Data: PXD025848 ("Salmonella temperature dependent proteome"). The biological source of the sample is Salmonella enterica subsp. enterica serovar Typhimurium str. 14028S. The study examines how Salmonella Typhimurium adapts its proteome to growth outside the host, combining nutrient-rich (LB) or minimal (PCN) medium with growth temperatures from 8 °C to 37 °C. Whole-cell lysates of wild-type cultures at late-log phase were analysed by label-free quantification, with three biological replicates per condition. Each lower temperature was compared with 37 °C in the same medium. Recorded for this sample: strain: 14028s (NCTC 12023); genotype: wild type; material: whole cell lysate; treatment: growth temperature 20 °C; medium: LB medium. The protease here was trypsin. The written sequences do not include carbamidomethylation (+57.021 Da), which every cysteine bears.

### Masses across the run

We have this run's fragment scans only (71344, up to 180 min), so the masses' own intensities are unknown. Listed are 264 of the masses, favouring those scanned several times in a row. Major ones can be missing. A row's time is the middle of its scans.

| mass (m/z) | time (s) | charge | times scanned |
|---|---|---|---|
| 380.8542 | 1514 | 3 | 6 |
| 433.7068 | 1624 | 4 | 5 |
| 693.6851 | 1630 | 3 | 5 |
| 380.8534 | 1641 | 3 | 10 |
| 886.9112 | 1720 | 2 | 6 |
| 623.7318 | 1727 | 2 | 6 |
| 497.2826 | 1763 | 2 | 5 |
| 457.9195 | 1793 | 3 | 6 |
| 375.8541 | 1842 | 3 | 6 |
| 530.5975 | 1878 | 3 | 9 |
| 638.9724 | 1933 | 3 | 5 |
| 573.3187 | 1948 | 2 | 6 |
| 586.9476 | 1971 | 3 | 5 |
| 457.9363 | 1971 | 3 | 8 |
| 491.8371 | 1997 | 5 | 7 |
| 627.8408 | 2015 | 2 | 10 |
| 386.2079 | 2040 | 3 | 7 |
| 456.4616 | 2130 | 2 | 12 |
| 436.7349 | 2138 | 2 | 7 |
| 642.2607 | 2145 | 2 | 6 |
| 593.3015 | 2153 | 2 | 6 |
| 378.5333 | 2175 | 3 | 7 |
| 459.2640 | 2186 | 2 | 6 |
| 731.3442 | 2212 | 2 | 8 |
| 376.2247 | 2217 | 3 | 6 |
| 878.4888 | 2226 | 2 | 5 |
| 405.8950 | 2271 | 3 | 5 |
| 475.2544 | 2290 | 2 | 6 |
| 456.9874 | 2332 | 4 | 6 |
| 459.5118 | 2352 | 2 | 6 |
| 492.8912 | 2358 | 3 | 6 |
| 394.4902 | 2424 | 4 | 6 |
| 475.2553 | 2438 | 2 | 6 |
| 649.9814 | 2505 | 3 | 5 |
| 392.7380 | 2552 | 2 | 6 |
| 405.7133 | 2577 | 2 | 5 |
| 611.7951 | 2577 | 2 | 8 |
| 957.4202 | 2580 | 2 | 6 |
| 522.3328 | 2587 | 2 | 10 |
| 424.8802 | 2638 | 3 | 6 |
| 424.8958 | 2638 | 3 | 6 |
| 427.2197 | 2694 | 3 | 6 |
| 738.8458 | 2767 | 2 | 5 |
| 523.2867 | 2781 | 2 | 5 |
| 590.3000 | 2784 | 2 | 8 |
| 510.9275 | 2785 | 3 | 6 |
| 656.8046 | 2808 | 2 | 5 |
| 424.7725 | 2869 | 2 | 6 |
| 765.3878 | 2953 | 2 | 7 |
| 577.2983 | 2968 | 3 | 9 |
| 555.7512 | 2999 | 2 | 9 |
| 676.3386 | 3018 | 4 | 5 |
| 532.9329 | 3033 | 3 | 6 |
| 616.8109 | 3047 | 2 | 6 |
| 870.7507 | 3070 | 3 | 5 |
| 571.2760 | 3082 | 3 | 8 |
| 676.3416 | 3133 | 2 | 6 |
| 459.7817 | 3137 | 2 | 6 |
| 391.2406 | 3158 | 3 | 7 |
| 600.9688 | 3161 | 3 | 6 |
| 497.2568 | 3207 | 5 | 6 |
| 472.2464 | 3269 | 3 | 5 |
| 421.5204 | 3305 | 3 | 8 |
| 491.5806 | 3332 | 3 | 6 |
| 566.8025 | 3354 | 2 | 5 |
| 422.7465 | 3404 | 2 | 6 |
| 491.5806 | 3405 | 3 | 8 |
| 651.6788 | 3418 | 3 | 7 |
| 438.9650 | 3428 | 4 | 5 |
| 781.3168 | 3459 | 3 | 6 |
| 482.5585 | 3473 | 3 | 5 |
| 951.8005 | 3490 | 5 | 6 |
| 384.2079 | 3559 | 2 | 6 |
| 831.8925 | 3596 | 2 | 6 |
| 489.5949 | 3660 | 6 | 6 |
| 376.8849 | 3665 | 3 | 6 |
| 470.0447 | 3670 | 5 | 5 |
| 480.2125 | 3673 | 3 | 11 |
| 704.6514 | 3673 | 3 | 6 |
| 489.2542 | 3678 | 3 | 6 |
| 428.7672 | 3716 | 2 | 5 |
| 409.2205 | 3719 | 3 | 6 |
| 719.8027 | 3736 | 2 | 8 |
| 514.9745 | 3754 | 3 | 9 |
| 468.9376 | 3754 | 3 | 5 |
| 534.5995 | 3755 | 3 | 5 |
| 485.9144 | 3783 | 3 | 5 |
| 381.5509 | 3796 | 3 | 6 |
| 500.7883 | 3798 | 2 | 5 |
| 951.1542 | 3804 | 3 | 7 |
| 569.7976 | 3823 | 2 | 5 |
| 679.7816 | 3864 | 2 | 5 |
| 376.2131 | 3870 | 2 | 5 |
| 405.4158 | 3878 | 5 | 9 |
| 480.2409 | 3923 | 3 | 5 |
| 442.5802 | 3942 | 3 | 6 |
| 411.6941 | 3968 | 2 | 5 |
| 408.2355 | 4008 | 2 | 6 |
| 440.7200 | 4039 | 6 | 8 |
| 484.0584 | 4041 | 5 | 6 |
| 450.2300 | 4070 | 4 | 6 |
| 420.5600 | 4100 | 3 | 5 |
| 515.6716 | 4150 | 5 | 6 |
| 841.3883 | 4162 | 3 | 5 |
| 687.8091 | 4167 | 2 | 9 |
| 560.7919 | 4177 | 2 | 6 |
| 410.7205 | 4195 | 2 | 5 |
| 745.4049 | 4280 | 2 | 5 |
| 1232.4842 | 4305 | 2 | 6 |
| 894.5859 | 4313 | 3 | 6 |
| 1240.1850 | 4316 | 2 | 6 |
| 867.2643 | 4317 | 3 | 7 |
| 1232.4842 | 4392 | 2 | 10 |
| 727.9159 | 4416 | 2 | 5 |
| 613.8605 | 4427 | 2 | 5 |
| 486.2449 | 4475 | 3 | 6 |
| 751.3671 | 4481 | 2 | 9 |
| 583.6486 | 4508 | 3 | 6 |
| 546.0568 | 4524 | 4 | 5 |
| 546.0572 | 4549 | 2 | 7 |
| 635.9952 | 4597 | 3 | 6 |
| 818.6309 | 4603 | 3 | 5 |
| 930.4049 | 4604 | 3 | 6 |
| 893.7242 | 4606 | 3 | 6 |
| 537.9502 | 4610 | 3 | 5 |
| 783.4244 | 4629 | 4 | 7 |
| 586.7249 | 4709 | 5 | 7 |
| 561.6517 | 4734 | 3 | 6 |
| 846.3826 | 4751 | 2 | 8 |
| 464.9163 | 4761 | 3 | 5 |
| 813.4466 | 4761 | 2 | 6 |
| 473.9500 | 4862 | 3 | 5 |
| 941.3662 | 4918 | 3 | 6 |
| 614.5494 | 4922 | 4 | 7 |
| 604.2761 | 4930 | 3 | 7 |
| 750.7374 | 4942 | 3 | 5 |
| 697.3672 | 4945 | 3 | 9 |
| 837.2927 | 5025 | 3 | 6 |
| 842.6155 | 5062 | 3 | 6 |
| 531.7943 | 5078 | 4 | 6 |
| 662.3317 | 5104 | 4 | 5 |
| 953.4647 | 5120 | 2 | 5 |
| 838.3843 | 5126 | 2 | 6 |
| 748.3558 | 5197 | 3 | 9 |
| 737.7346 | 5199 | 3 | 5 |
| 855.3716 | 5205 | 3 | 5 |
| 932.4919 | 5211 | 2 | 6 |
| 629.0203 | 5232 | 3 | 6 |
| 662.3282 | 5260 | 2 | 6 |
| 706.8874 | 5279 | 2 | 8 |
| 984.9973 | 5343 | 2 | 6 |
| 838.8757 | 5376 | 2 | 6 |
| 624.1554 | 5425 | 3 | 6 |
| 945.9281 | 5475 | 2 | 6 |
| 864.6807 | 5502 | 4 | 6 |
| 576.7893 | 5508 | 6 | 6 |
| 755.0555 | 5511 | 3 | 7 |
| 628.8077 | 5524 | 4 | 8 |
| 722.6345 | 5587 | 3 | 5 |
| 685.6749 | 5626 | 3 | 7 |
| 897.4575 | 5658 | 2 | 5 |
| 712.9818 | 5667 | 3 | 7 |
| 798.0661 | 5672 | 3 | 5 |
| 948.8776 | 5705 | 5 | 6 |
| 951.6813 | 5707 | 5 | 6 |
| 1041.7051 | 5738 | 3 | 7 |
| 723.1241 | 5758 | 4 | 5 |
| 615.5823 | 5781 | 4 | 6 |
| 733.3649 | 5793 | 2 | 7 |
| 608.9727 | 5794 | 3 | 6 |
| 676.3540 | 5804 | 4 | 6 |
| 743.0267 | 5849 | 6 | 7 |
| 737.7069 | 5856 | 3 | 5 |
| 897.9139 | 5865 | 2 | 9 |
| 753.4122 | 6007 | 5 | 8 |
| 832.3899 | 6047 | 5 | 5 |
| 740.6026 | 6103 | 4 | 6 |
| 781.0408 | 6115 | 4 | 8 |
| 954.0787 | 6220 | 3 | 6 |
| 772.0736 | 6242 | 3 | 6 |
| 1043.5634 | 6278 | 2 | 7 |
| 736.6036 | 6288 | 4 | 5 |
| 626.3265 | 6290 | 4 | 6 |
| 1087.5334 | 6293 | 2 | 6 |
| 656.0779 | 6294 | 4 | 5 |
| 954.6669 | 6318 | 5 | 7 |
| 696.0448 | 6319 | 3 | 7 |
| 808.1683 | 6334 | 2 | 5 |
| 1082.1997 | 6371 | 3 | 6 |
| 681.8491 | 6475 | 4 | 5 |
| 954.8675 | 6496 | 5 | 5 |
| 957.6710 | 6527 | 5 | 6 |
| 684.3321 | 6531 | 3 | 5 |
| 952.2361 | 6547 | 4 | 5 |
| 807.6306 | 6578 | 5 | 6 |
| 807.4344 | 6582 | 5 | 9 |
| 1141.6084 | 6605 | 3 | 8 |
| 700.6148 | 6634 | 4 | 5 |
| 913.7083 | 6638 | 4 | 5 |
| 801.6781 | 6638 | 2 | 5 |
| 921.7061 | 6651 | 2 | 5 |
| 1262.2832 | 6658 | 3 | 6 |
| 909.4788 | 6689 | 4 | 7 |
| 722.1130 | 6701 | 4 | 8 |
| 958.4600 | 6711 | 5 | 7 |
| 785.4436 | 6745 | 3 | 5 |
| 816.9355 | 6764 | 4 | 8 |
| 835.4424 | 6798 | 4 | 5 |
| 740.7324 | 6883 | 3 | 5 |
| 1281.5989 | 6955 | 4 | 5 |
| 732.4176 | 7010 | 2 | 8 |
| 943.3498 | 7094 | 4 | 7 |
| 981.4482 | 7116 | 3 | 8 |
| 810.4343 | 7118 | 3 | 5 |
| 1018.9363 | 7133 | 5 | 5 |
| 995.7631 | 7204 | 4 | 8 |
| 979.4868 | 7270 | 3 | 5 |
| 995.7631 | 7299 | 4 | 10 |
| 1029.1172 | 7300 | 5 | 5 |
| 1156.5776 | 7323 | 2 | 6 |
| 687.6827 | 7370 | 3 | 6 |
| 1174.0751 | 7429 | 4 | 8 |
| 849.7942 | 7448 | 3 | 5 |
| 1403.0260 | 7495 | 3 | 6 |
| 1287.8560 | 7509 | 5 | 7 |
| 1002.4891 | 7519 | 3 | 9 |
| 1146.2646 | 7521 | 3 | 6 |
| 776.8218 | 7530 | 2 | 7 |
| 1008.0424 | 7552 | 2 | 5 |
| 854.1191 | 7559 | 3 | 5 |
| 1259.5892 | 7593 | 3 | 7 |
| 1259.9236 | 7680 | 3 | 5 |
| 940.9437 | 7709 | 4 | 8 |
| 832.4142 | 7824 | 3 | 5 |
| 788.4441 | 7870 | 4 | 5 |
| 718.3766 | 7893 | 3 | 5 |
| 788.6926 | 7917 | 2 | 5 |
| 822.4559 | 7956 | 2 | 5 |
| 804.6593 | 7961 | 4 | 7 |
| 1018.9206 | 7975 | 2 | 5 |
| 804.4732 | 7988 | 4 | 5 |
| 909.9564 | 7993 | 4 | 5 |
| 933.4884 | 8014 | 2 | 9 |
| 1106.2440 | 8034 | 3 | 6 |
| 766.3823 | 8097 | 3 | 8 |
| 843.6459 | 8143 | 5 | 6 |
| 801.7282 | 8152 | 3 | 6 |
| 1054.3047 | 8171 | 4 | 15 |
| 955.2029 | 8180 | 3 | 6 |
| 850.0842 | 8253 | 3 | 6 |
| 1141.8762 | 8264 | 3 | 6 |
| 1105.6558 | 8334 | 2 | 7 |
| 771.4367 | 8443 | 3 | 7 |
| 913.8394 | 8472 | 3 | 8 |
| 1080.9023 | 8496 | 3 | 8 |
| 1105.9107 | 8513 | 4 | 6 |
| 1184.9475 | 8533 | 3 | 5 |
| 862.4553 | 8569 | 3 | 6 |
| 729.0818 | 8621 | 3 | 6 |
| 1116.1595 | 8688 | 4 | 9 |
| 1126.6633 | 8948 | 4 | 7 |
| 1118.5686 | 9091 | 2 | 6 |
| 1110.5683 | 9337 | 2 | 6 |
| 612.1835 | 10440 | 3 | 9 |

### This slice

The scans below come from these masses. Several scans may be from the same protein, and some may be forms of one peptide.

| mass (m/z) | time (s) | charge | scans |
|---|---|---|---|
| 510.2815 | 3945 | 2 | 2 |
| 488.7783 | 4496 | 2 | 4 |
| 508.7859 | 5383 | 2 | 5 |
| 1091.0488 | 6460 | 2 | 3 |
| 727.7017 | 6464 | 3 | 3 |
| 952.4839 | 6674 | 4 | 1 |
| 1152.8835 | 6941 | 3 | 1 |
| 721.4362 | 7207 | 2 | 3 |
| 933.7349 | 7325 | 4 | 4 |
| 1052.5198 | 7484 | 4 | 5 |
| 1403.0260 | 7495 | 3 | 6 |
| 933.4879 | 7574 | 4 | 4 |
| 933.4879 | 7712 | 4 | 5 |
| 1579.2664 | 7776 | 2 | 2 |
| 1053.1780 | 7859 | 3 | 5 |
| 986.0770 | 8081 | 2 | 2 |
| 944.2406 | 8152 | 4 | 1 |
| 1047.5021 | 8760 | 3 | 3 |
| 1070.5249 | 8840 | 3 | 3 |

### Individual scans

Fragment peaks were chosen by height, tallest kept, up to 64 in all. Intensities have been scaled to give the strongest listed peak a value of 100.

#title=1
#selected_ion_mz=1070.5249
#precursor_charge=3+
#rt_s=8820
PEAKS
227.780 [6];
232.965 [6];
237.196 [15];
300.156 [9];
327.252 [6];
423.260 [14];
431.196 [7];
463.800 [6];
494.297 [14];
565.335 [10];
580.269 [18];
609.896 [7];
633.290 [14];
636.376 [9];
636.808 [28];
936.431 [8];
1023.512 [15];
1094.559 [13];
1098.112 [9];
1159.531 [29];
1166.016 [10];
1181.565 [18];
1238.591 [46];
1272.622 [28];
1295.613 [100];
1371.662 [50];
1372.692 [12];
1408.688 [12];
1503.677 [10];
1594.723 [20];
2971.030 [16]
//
Peak assignments: 300.156 = int. IGE | 423.260 = y3 | 431.196 = int. MIGE | 494.297 = y4 | 565.335 = y5 | 633.290 = b5 | 636.376 = y6 | 1023.512 = y9 | 1159.531 = b10 | 1181.565 = y11 | 1238.591 = y12 | 1272.622 = b11 | 1295.613 = y13 | 1371.662 = b12 | 1408.688 = y14
Candidate peptides:
* LFQEDPQTEAIVMIGEIGGSAEEEAAAYIK: 90%

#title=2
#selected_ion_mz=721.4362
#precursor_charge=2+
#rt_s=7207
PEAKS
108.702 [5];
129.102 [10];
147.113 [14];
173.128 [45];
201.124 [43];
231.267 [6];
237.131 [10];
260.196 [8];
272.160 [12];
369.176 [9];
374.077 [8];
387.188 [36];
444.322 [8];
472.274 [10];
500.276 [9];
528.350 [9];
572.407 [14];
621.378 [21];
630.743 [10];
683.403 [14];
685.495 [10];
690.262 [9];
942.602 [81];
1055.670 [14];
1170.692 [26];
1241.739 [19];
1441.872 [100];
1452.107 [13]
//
Peak assignments: 129.102 = y1-H2O | 147.113 = y1 | 173.128 = a2 | 201.124 = b2 | 260.196 = y2 | 272.160 = b3 | 369.176 = b4-H2O | 387.188 = b4 | 444.322 = y4 | 472.274 = a5 | 500.276 = b5 | 528.350 = y10++ | 572.407 = y5 | 621.378 = y12++ | 685.495 = y6 | 942.602 = y9 | 1055.670 = y10 | 1170.692 = y11 | 1241.739 = y12 | 1441.872 = parent
Candidate peptides:
* SLADIGEALKAIIK: 99%

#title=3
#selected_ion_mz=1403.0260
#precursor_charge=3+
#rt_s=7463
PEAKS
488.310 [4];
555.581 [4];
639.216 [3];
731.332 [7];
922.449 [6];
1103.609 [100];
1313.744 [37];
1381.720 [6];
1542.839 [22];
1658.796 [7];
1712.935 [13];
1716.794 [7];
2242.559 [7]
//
Peak assignments: 488.310 = y4 | 922.449 = b9 | 1103.609 = y10 | 1313.744 = y12 | 1542.839 = y15 | 1658.796 = b15 | 1712.935 = y17
Candidate peptides:
* SGTLTYEAVKQTTDYGFGQSTCVGIGGDPIPGSNFIDILK: 60%

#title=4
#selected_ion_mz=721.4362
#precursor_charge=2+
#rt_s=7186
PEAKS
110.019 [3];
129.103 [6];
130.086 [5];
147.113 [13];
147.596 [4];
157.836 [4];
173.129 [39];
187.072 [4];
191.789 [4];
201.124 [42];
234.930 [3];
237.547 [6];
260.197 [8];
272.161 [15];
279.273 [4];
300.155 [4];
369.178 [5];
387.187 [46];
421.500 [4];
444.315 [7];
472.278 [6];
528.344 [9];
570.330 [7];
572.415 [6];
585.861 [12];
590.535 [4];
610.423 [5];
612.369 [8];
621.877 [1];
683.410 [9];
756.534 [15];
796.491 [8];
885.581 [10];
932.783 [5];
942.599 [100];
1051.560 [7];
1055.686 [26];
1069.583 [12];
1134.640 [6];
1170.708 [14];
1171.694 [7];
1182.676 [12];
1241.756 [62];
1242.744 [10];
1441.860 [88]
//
Same precursor as scan 2 and at about the same time. Shared peaks include scan 2's y2, y4, y5, y9, y10, y10++, y11 and y12.
Peak assignments: 129.103 = y1-H2O | 130.086 = y1-NH3 | 147.113 = y1 | 173.129 = a2 | 187.072 = int. AD | 201.124 = b2 | 260.197 = y2 | 272.161 = b3 | 300.155 = int. LAD | 369.178 = b4-H2O | 387.187 = b4 | 444.315 = y4 | 528.344 = y10++ | 572.415 = y5 | 585.861 = y11++ | 612.369 = y12-H2O++ | 756.534 = y7 | 885.581 = y8 | 942.599 = y9 | 1055.686 = y10 | 1069.583 = b11 | 1170.708 = y11 | 1182.676 = b12 | 1241.756 = y12 | 1441.860 = parent
Candidate peptides:
* SLADIGEALKAIIK: 99%

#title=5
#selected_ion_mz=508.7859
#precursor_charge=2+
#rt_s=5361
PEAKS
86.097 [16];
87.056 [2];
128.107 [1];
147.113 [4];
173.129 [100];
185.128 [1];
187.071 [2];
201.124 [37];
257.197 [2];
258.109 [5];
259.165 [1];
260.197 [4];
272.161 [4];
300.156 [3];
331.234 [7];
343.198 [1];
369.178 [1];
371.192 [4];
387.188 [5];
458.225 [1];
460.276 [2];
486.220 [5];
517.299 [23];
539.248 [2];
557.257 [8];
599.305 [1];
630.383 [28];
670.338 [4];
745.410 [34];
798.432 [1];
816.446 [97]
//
Compared with scan 2, this peptide measures about 425.30 Da lighter. The peaks in common include scan 2's b2, b3, b4, y1 and y2. Moved by the same mass: that scan's y9 to 517.299 (y5 here), y10 to 630.383 (y6 here), y12 to 816.446 (y8 here).
Peak assignments: 86.097 = imm L/I | 147.113 = y1 | 173.129 = a2 | 185.128 = int. LA | 187.071 = int. AD | 201.124 = b2 | 258.109 = int. GEA | 260.197 = y2 | 272.161 = b3 | 300.156 = int. LAD | 331.234 = y3 | 369.178 = b4-H2O | 371.192 = int. IGEA | 387.188 = b4 | 460.276 = y4 | 517.299 = y5 | 630.383 = y6 | 745.410 = y7 | 798.432 = y8-H2O | 816.446 = y8
Candidate peptides:
* SLADIGEALK: 99%

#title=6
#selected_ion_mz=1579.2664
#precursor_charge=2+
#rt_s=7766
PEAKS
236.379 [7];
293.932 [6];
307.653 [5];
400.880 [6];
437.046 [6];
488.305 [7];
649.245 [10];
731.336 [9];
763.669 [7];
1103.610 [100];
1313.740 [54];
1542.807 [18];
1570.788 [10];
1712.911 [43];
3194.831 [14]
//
Peak assignments: 488.305 = y4 | 649.245 = b6-NH3 | 1103.610 = y10 | 1313.740 = y12 | 1542.807 = y15 | 1712.911 = y17
Candidate peptides:
* QTTDYGFGQSTCVGIGGDPIPGSNFIDILK: 60%

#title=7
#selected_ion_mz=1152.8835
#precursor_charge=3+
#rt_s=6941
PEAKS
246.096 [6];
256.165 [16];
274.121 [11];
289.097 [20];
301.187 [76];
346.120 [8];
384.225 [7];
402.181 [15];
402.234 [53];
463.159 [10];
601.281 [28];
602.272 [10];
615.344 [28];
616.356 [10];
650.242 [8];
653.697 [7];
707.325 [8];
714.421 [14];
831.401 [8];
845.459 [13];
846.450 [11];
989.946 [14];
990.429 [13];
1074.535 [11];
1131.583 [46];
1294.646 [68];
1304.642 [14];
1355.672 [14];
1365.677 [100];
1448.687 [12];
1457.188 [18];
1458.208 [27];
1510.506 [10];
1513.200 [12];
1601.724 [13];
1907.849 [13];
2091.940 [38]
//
Peak assignments: 256.165 = b2 | 274.121 = int. IC | 289.097 = int. CQ | 301.187 = y3 | 346.120 = int. CQG | 384.225 = y4-H2O | 402.181 = int. ICQ | 402.234 = y4 | 601.281 = b5 | 615.344 = y7 | 714.421 = y8 | 845.459 = y9 | 989.946 = b18++ | 1131.583 = y12 | 1294.646 = y13 | 1304.642 = y26++ | 1365.677 = y14 | 1448.687 = y29-NH3++ | 1457.188 = y29++ | 1907.849 = b17 | 2091.940 = b19
Candidate peptides:
* [Carbamyl]-VICQGFTGSQGTFHSEQAIAYGTQMVGGVTPGK: 35%

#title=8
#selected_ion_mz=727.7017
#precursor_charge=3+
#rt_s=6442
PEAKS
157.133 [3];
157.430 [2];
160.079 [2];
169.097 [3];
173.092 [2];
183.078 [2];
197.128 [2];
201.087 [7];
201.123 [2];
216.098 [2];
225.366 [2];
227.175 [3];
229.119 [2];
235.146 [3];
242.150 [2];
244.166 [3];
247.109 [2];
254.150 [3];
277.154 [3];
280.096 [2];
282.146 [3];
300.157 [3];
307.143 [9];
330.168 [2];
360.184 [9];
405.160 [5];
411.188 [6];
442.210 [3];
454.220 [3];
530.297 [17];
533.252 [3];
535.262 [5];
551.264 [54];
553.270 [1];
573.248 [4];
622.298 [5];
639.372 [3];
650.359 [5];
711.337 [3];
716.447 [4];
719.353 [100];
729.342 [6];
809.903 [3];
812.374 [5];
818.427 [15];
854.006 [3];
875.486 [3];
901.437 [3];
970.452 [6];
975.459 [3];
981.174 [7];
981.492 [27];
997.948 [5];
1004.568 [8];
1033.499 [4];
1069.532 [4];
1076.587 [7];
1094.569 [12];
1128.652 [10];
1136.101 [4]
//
Peak assignments: 169.097 = int. PA | 173.092 = a2 | 183.078 = b2-H2O | 197.128 = int. VP | 201.087 = b2 | 201.123 = int. VE-CO | 229.119 = int. VE | 277.154 = int. IY | 282.146 = b3-H2O | 300.157 = b3 | 307.143 = y2 | 360.184 = y6++ | 405.160 = int. PFC | 411.188 = b4-H2O | 454.220 = y3 | 533.252 = y4-H2O | 551.264 = y4 | 573.248 = int. PAPFC | 622.298 = y5 | 711.337 = b8-H2O | 719.353 = y6 | 729.342 = b8 | 812.374 = b9-H2O | 818.427 = y7 | 901.437 = b10 | 970.452 = b11-H2O | 981.492 = y8 | 1069.532 = b12-H2O | 1094.569 = y9
Candidate peptides:
* EAVEATGATASVIYVPAPFCK: 99%

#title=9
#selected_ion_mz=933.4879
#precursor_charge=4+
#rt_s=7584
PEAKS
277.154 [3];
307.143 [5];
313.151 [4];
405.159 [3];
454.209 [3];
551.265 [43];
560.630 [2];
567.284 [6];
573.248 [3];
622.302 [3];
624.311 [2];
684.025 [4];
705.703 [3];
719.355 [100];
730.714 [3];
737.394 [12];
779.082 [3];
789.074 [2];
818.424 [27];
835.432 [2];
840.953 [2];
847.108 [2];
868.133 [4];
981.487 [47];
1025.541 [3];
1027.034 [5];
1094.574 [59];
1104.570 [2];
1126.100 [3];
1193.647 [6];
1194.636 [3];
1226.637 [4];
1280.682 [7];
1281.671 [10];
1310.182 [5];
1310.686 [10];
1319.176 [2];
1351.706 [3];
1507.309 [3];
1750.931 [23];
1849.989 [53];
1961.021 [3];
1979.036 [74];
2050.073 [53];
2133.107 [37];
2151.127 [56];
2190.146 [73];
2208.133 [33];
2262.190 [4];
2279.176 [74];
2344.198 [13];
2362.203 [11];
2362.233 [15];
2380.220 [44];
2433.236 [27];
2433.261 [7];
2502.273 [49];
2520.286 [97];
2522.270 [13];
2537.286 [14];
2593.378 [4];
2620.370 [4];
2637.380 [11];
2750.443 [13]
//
Compared with scan 8, the neutral mass is about 1549.84 Da heavier. The peaks in common include that scan's y2, y4, y5, y6, y7, y8 and y9. Shifted by that mass: that scan's b2 to 1750.931 (b17 here), b3 to 1849.989 (b18 here), b8 to 2279.176 (b23 here).
Peak assignments: 277.154 = int. IY | 307.143 = y2 | 405.159 = int. PFC | 454.209 = b5 | 551.265 = y4 | 560.630 = b16+++ | 567.284 = b6 | 573.248 = int. PAPFC | 622.302 = y5 | 624.311 = b7 | 684.025 = b20+++ | 719.355 = y6 | 737.394 = b8 | 818.424 = y7 | 981.487 = y8 | 1025.541 = b20++ | 1094.574 = y9 | 1104.570 = b22++ | 1193.647 = y10 | 1194.636 = b12 | 1280.682 = y11 | 1310.182 = b27-H2O++ | 1310.686 = b27-NH3++ | 1319.176 = b27++ | 1351.706 = y12 | 1750.931 = b17 | 1849.989 = b18 | 1961.021 = b19-H2O | 1979.036 = b19 | 2050.073 = b20 | 2133.107 = b21-H2O | 2151.127 = b21 | 2190.146 = b22-H2O | 2208.133 = b22 | 2262.190 = b23-NH3 | 2279.176 = b23 | 2362.203 = b24-H2O | 2380.220 = b24 | 2433.261 = b25-H2O | 2520.286 = b26-H2O | 2537.286 = y24 | 2620.370 = b27-NH3 | 2637.380 = b27 | 2750.443 = b28
Candidate peptides:
* GGTTHLGLPVFNTVREAVEATGATASVIYVPAPFCK: 99%

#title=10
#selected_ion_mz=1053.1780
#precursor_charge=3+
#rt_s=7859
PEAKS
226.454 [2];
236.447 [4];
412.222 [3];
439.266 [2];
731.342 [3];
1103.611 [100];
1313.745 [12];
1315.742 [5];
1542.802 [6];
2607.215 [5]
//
Peak assignments: 1103.611 = y10 | 1313.745 = y12 | 1542.802 = y15
Candidate peptides:
* QTTDYGFGQSTCVGIGGDPIPGSNFIDILK: 60%

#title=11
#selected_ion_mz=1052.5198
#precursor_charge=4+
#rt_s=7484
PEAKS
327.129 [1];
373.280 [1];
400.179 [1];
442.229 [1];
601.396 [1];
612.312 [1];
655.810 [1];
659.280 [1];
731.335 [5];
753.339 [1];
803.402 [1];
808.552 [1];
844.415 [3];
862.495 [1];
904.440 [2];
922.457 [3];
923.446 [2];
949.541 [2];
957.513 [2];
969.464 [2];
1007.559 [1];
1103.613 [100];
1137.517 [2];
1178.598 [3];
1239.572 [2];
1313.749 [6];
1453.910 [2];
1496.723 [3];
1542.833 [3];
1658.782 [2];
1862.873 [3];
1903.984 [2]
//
Peak assignments: 327.129 = int. GGDP | 373.280 = y3 | 442.229 = b5-H2O | 601.396 = y5 | 862.495 = y7 | 904.440 = b9-H2O | 922.457 = b9 | 923.446 = b17-NH3++ | 949.541 = y8 | 1103.613 = y10 | 1178.598 = b11 | 1239.572 = b23-NH3++ | 1313.749 = y12 | 1542.833 = y15 | 1658.782 = b15 | 1862.873 = b17
Candidate peptides:
* SGTLTYEAVKQTTDYGFGQSTCVGIGGDPIPGSNFIDILK: 90%

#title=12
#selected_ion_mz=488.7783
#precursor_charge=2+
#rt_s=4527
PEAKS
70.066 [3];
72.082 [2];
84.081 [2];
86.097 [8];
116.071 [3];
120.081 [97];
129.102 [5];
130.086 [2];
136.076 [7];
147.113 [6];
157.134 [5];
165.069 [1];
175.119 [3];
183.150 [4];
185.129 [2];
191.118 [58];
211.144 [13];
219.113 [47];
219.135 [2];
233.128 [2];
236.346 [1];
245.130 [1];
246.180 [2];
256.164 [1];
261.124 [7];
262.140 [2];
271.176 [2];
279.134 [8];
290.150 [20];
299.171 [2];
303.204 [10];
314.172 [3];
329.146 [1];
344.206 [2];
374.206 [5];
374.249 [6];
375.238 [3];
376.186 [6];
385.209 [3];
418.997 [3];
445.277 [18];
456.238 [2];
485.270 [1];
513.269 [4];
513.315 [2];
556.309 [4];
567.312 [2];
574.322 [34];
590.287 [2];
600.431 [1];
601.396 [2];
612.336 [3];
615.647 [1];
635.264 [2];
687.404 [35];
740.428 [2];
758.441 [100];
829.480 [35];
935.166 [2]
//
Peak assignments: 72.082 = imm V | 84.081 = imm K-NH3 | 86.097 = imm L/I | 120.081 = imm F | 129.102 = y1-H2O | 130.086 = y1-NH3 | 147.113 = y1 | 157.134 = int. AL-CO | 185.129 = int. AL | 191.118 = a2 | 219.113 = b2 | 246.180 = y2 | 256.164 = int. AAL | 290.150 = b3 | 299.171 = int. AAGV | 303.204 = y3 | 314.172 = int. ALE | 329.146 = int. EAAG | 344.206 = y7++ | 385.209 = int. AALE | 445.277 = y5 | 556.309 = y6-H2O | 574.322 = y6 | 687.404 = y7 | 740.428 = y8-H2O | 758.441 = y8 | 829.480 = y9
Candidate peptides:
* FAALEAAGVK: 99%

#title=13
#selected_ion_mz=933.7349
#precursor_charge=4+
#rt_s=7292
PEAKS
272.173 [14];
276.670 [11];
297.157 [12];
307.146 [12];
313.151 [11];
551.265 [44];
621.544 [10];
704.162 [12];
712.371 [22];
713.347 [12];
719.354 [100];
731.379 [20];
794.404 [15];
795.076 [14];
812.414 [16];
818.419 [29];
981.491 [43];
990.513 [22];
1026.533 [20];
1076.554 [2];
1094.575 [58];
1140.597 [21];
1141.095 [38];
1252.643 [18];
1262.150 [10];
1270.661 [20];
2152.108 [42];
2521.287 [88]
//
Against scan 9, this peptide measures about 0.99 Da heavier. Recurring here: that scan's y2, y4, y6, y7, y8 and y9. Shifted by that mass: scan 9's b21 to 2152.108.
Peak assignments: 307.146 = y2 | 551.265 = y4 | 719.354 = y6 | 794.404 = b24+++ | 818.419 = y7 | 981.491 = y8 | 990.513 = b19++ | 1026.533 = y20++ | 1076.554 = b21++ | 1094.575 = y9 | 1140.597 = b23++ | 1141.095 = b23++ 13C | 2152.108 = b21 | 2521.287 = b26-H2O
Candidate peptides:
* GGTTHLGLPVFN[Deamidated]TVREAVEATGATASVIYVPAPFCK: 55%

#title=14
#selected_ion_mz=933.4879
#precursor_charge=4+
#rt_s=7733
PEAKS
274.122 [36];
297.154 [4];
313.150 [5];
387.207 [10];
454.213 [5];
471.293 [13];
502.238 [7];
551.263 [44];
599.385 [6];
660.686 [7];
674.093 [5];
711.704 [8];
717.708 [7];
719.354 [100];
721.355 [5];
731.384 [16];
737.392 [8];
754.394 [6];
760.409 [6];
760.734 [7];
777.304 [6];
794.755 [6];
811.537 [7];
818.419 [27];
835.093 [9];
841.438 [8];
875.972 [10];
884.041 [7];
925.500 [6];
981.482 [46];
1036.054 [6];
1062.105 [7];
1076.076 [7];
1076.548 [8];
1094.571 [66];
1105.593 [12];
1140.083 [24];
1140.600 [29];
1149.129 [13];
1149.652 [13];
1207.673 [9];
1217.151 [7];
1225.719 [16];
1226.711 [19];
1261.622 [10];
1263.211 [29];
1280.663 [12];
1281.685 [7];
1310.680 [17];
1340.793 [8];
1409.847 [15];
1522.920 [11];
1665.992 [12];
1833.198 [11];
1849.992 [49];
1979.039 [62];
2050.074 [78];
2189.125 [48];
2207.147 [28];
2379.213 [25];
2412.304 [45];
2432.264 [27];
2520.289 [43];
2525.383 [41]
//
Same precursor as scan 9, but 2 min later. The peaks in common include that scan's b19, b20, y4, y6, y7, y8, y9 and y11.
Peak assignments: 454.213 = b5 | 551.263 = y4 | 717.708 = b21+++ | 719.354 = y6 | 737.392 = b8 | 760.409 = b23+++ | 818.419 = y7 | 841.438 = y16++ | 875.972 = b17++ | 925.500 = b18++ | 981.482 = y8 | 1076.076 = b21++ | 1094.571 = y9 | 1140.083 = b23++ | 1217.151 = b25-H2O++ | 1280.663 = y11 | 1310.680 = b27-NH3++ | 1849.992 = b18 | 1979.039 = b19 | 2050.074 = b20 | 2520.289 = b26-H2O
Candidate peptides:
* GGTTHLGLPVFNTVREAVEATGATASVIYVPAPFCK: 90%
Probable second peptide in the scan: CIIDSSGDALTAALALGDIELVKPNLK, charge 3, m/z 933.17; its peaks: 274.122 = b2 | 387.207 = b3 | 471.293 = y4 | 599.385 = y5 | 811.537 = y7 | 1225.719 = y11 | 1522.920 = y14

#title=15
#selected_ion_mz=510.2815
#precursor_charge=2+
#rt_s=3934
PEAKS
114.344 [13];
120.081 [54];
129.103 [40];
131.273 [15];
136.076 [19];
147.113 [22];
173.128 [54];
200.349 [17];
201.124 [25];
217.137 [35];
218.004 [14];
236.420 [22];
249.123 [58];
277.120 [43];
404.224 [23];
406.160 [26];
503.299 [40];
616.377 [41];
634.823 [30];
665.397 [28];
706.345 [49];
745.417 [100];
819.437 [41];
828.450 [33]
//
Peak assignments: no ion series assigned
Candidate peptides: unidentified

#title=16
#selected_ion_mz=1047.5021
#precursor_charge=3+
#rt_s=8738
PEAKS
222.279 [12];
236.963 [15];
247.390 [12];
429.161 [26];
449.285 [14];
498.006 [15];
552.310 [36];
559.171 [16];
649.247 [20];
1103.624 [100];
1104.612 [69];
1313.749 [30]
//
Peak assignments: 429.161 = b4 | 552.310 = y10++ | 649.247 = b6 | 1313.749 = y12
Candidate peptides:
* [Gln->pyro-Glu]-QTTDYGFGQSTCVGIGGDPIPGSNFIDILK: 60%

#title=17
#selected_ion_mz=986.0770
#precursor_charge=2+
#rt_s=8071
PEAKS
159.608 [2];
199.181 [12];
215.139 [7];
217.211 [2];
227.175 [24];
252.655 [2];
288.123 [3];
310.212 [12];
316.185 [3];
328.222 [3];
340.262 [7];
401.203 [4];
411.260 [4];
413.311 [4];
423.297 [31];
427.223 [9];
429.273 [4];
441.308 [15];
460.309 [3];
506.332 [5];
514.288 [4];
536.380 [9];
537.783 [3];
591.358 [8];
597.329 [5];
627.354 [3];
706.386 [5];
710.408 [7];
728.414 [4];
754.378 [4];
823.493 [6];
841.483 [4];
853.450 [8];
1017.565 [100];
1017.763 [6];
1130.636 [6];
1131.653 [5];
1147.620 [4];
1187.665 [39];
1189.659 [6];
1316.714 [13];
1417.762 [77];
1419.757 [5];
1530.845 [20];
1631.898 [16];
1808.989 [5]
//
Peak assignments: 199.181 = a2 | 215.139 = int. IT | 227.175 = b2 | 310.212 = int. IIT-H2O | 316.185 = int. TIT | 328.222 = int. IIT | 340.262 = b3 | 401.203 = int. ITEG | 413.311 = a4 | 423.297 = b4-H2O | 429.273 = int. ITIT | 441.308 = b4 | 460.309 = y4 | 536.380 = b5-H2O | 591.358 = y5 | 706.386 = y6 | 823.493 = b8-H2O | 1017.565 = y9 | 1130.636 = y10 | 1187.665 = y11 | 1316.714 = y12 | 1417.762 = y13 | 1530.845 = y14 | 1631.898 = y15
Candidate peptides:
* LIITITEGIPTLDMLTVK: 99%

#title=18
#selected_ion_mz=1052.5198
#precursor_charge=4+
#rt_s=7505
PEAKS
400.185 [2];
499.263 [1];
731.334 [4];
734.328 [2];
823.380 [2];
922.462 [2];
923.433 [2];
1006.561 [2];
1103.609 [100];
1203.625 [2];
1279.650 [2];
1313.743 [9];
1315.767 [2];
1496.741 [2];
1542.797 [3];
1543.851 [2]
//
Peak assignments: 734.328 = b7-H2O | 823.380 = b8 | 923.433 = b17-NH3++ | 1006.561 = y9 | 1103.609 = y10 | 1279.650 = b12 | 1313.743 = y12 | 1542.797 = y15
Candidate peptides:
* SGTLTYEAVKQTTDYGFGQSTCVGIGGDPIPGSNFIDILK: 60%

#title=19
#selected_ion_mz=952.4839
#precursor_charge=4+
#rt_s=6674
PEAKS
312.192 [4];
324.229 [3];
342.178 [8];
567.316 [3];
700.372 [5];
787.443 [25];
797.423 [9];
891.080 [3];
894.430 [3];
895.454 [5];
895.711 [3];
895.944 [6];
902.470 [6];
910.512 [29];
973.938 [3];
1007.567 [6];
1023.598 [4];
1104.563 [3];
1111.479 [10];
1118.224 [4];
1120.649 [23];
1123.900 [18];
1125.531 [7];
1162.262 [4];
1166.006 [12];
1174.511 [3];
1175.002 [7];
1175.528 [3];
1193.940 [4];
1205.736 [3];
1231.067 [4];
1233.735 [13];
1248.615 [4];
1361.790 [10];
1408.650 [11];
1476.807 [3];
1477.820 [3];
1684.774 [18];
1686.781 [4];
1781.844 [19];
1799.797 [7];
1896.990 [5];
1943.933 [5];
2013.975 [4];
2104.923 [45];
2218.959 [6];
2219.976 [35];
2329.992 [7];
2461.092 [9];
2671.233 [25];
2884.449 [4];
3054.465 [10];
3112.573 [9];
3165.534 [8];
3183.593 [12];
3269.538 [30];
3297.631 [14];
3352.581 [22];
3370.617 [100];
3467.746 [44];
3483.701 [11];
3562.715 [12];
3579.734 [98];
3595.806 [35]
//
Peak assignments: no ion series assigned
Candidate peptides: unknown

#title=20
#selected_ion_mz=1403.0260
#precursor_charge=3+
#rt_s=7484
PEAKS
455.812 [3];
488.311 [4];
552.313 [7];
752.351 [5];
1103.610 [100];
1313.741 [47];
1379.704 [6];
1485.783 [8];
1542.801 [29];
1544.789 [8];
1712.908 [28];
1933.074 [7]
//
The same neutral mass as scan 11, at another charge and at about the same time. Recurring here: that scan's y10, y12 and y15.
Peak assignments: 488.311 = y4 | 552.313 = y10++ | 752.351 = b7 | 1103.610 = y10 | 1313.741 = y12 | 1485.783 = y14 | 1542.801 = y15 | 1712.908 = y17
Candidate peptides:
* SGTLTYEAVKQTTDYGFGQSTCVGIGGDPIPGSNFIDILK: 60%

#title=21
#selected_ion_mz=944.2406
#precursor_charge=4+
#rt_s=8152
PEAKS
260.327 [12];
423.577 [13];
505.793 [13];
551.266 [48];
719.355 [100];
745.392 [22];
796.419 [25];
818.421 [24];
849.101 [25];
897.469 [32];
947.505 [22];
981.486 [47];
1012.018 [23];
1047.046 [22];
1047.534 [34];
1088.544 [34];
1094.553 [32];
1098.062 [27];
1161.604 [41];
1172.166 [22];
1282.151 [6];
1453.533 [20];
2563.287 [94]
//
Peak assignments: no ion series assigned
Candidate peptides: unassigned

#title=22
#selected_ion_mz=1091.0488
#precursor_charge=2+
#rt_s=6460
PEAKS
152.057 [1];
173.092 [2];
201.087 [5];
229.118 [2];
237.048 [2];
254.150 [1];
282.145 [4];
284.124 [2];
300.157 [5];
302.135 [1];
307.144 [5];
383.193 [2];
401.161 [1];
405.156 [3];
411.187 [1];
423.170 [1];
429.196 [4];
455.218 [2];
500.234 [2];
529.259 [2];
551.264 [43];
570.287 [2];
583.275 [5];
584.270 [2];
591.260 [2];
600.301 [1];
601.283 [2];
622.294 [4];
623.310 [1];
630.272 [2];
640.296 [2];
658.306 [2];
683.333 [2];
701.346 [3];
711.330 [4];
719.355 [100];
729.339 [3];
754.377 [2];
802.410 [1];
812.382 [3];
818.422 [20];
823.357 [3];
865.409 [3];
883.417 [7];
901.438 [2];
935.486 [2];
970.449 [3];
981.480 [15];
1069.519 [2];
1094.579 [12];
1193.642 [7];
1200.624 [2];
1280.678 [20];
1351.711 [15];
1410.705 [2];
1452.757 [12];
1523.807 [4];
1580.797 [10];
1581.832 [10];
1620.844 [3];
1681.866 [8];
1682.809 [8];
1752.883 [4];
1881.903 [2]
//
The same neutral mass as scan 8, in a different charge state and at about the same time. Recurring here: that scan's b10, y2, y4, y5, y6, y7, y8 and y9.
Peak assignments: 173.092 = a2 | 201.087 = b2 | 229.118 = int. VE | 282.145 = b3-H2O | 284.124 = int. EAT-H2O | 300.157 = b3 | 302.135 = int. EAT | 307.144 = y2 | 405.156 = int. PFC | 411.187 = b4-H2O | 429.196 = b4 | 500.234 = b5 | 551.264 = y4 | 583.275 = b6-H2O | 601.283 = b6 | 622.294 = y5 | 640.296 = b7-H2O | 658.306 = b7 | 701.346 = a8 | 711.330 = b8-H2O | 719.355 = y6 | 729.339 = b8 | 812.382 = b9-H2O | 818.422 = y7 | 883.417 = b10-H2O | 901.438 = b10 | 970.449 = b11-H2O | 981.480 = y8 | 1069.519 = b12-H2O | 1094.579 = y9 | 1193.642 = y10 | 1200.624 = b13 | 1280.678 = y11 | 1351.711 = y12 | 1452.757 = y13 | 1523.807 = y14 | 1580.797 = y15 | 1681.866 = y16 | 1752.883 = y17
Candidate peptides:
* EAVEATGATASVIYVPAPFCK: 99%

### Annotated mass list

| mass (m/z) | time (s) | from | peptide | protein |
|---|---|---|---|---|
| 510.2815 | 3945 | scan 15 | unlabelled | - |
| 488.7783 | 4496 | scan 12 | FAALEAAGVK | sucD |
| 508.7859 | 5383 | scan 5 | SLADIGEALK | sucD |
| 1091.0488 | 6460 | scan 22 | EAVEATGATASVIYVPAPFCK | sucD |
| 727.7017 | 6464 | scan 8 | EAVEATGATASVIYVPAPFCK | sucD |
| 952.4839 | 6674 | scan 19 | unlabelled | - |
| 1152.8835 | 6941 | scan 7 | [Carbamyl]-VICQGFTGSQGTFHSEQAIAYGTQMVGGVTPGK (only a guess) | sucD, if the peptide is right |
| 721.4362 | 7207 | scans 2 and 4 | SLADIGEALKAIIK | sucD |
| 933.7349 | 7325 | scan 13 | GGTTHLGLPVFN[Deamidated]TVREAVEATGATASVIYVPAPFCK (uncertain) | sucD, if the peptide is right |
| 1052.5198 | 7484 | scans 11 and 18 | SGTLTYEAVKQTTDYGFGQSTCVGIGGDPIPGSNFIDILK | sucD |
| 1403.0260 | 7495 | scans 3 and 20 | SGTLTYEAVKQTTDYGFGQSTCVGIGGDPIPGSNFIDILK (uncertain) | sucD, if the peptide is right |
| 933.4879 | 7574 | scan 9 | GGTTHLGLPVFNTVREAVEATGATASVIYVPAPFCK | sucD |
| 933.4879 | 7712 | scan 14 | GGTTHLGLPVFNTVREAVEATGATASVIYVPAPFCK | sucD |
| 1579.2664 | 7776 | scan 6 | QTTDYGFGQSTCVGIGGDPIPGSNFIDILK (uncertain) | sucD, if the peptide is right |
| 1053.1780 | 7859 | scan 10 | QTTDYGFGQSTCVGIGGDPIPGSNFIDILK (uncertain) | sucD, if the peptide is right |
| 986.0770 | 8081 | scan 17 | LIITITEGIPTLDMLTVK | sucD |
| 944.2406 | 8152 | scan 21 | unlabelled | - |
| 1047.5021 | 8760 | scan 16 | [Gln->pyro-Glu]-QTTDYGFGQSTCVGIGGDPIPGSNFIDILK (uncertain) | sucD, if the peptide is right |
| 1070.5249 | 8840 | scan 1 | LFQEDPQTEAIVMIGEIGGSAEEEAAAYIK | sucD |

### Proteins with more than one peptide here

- Scans 1, 2, 4, 5, 8, 9, 11, 12, 14, 17 and 22: 8 peptides of Succinate--CoA ligase [ADP-forming] subunit alpha (sucD, A0A0F6AYN9). These scans cover residues 44-79, 92-109, 154-223, 263-272 and 276-289 of its 289 residues. Scans 3, 6, 7, 10, 13, 16, 18 and 20 may belong here too.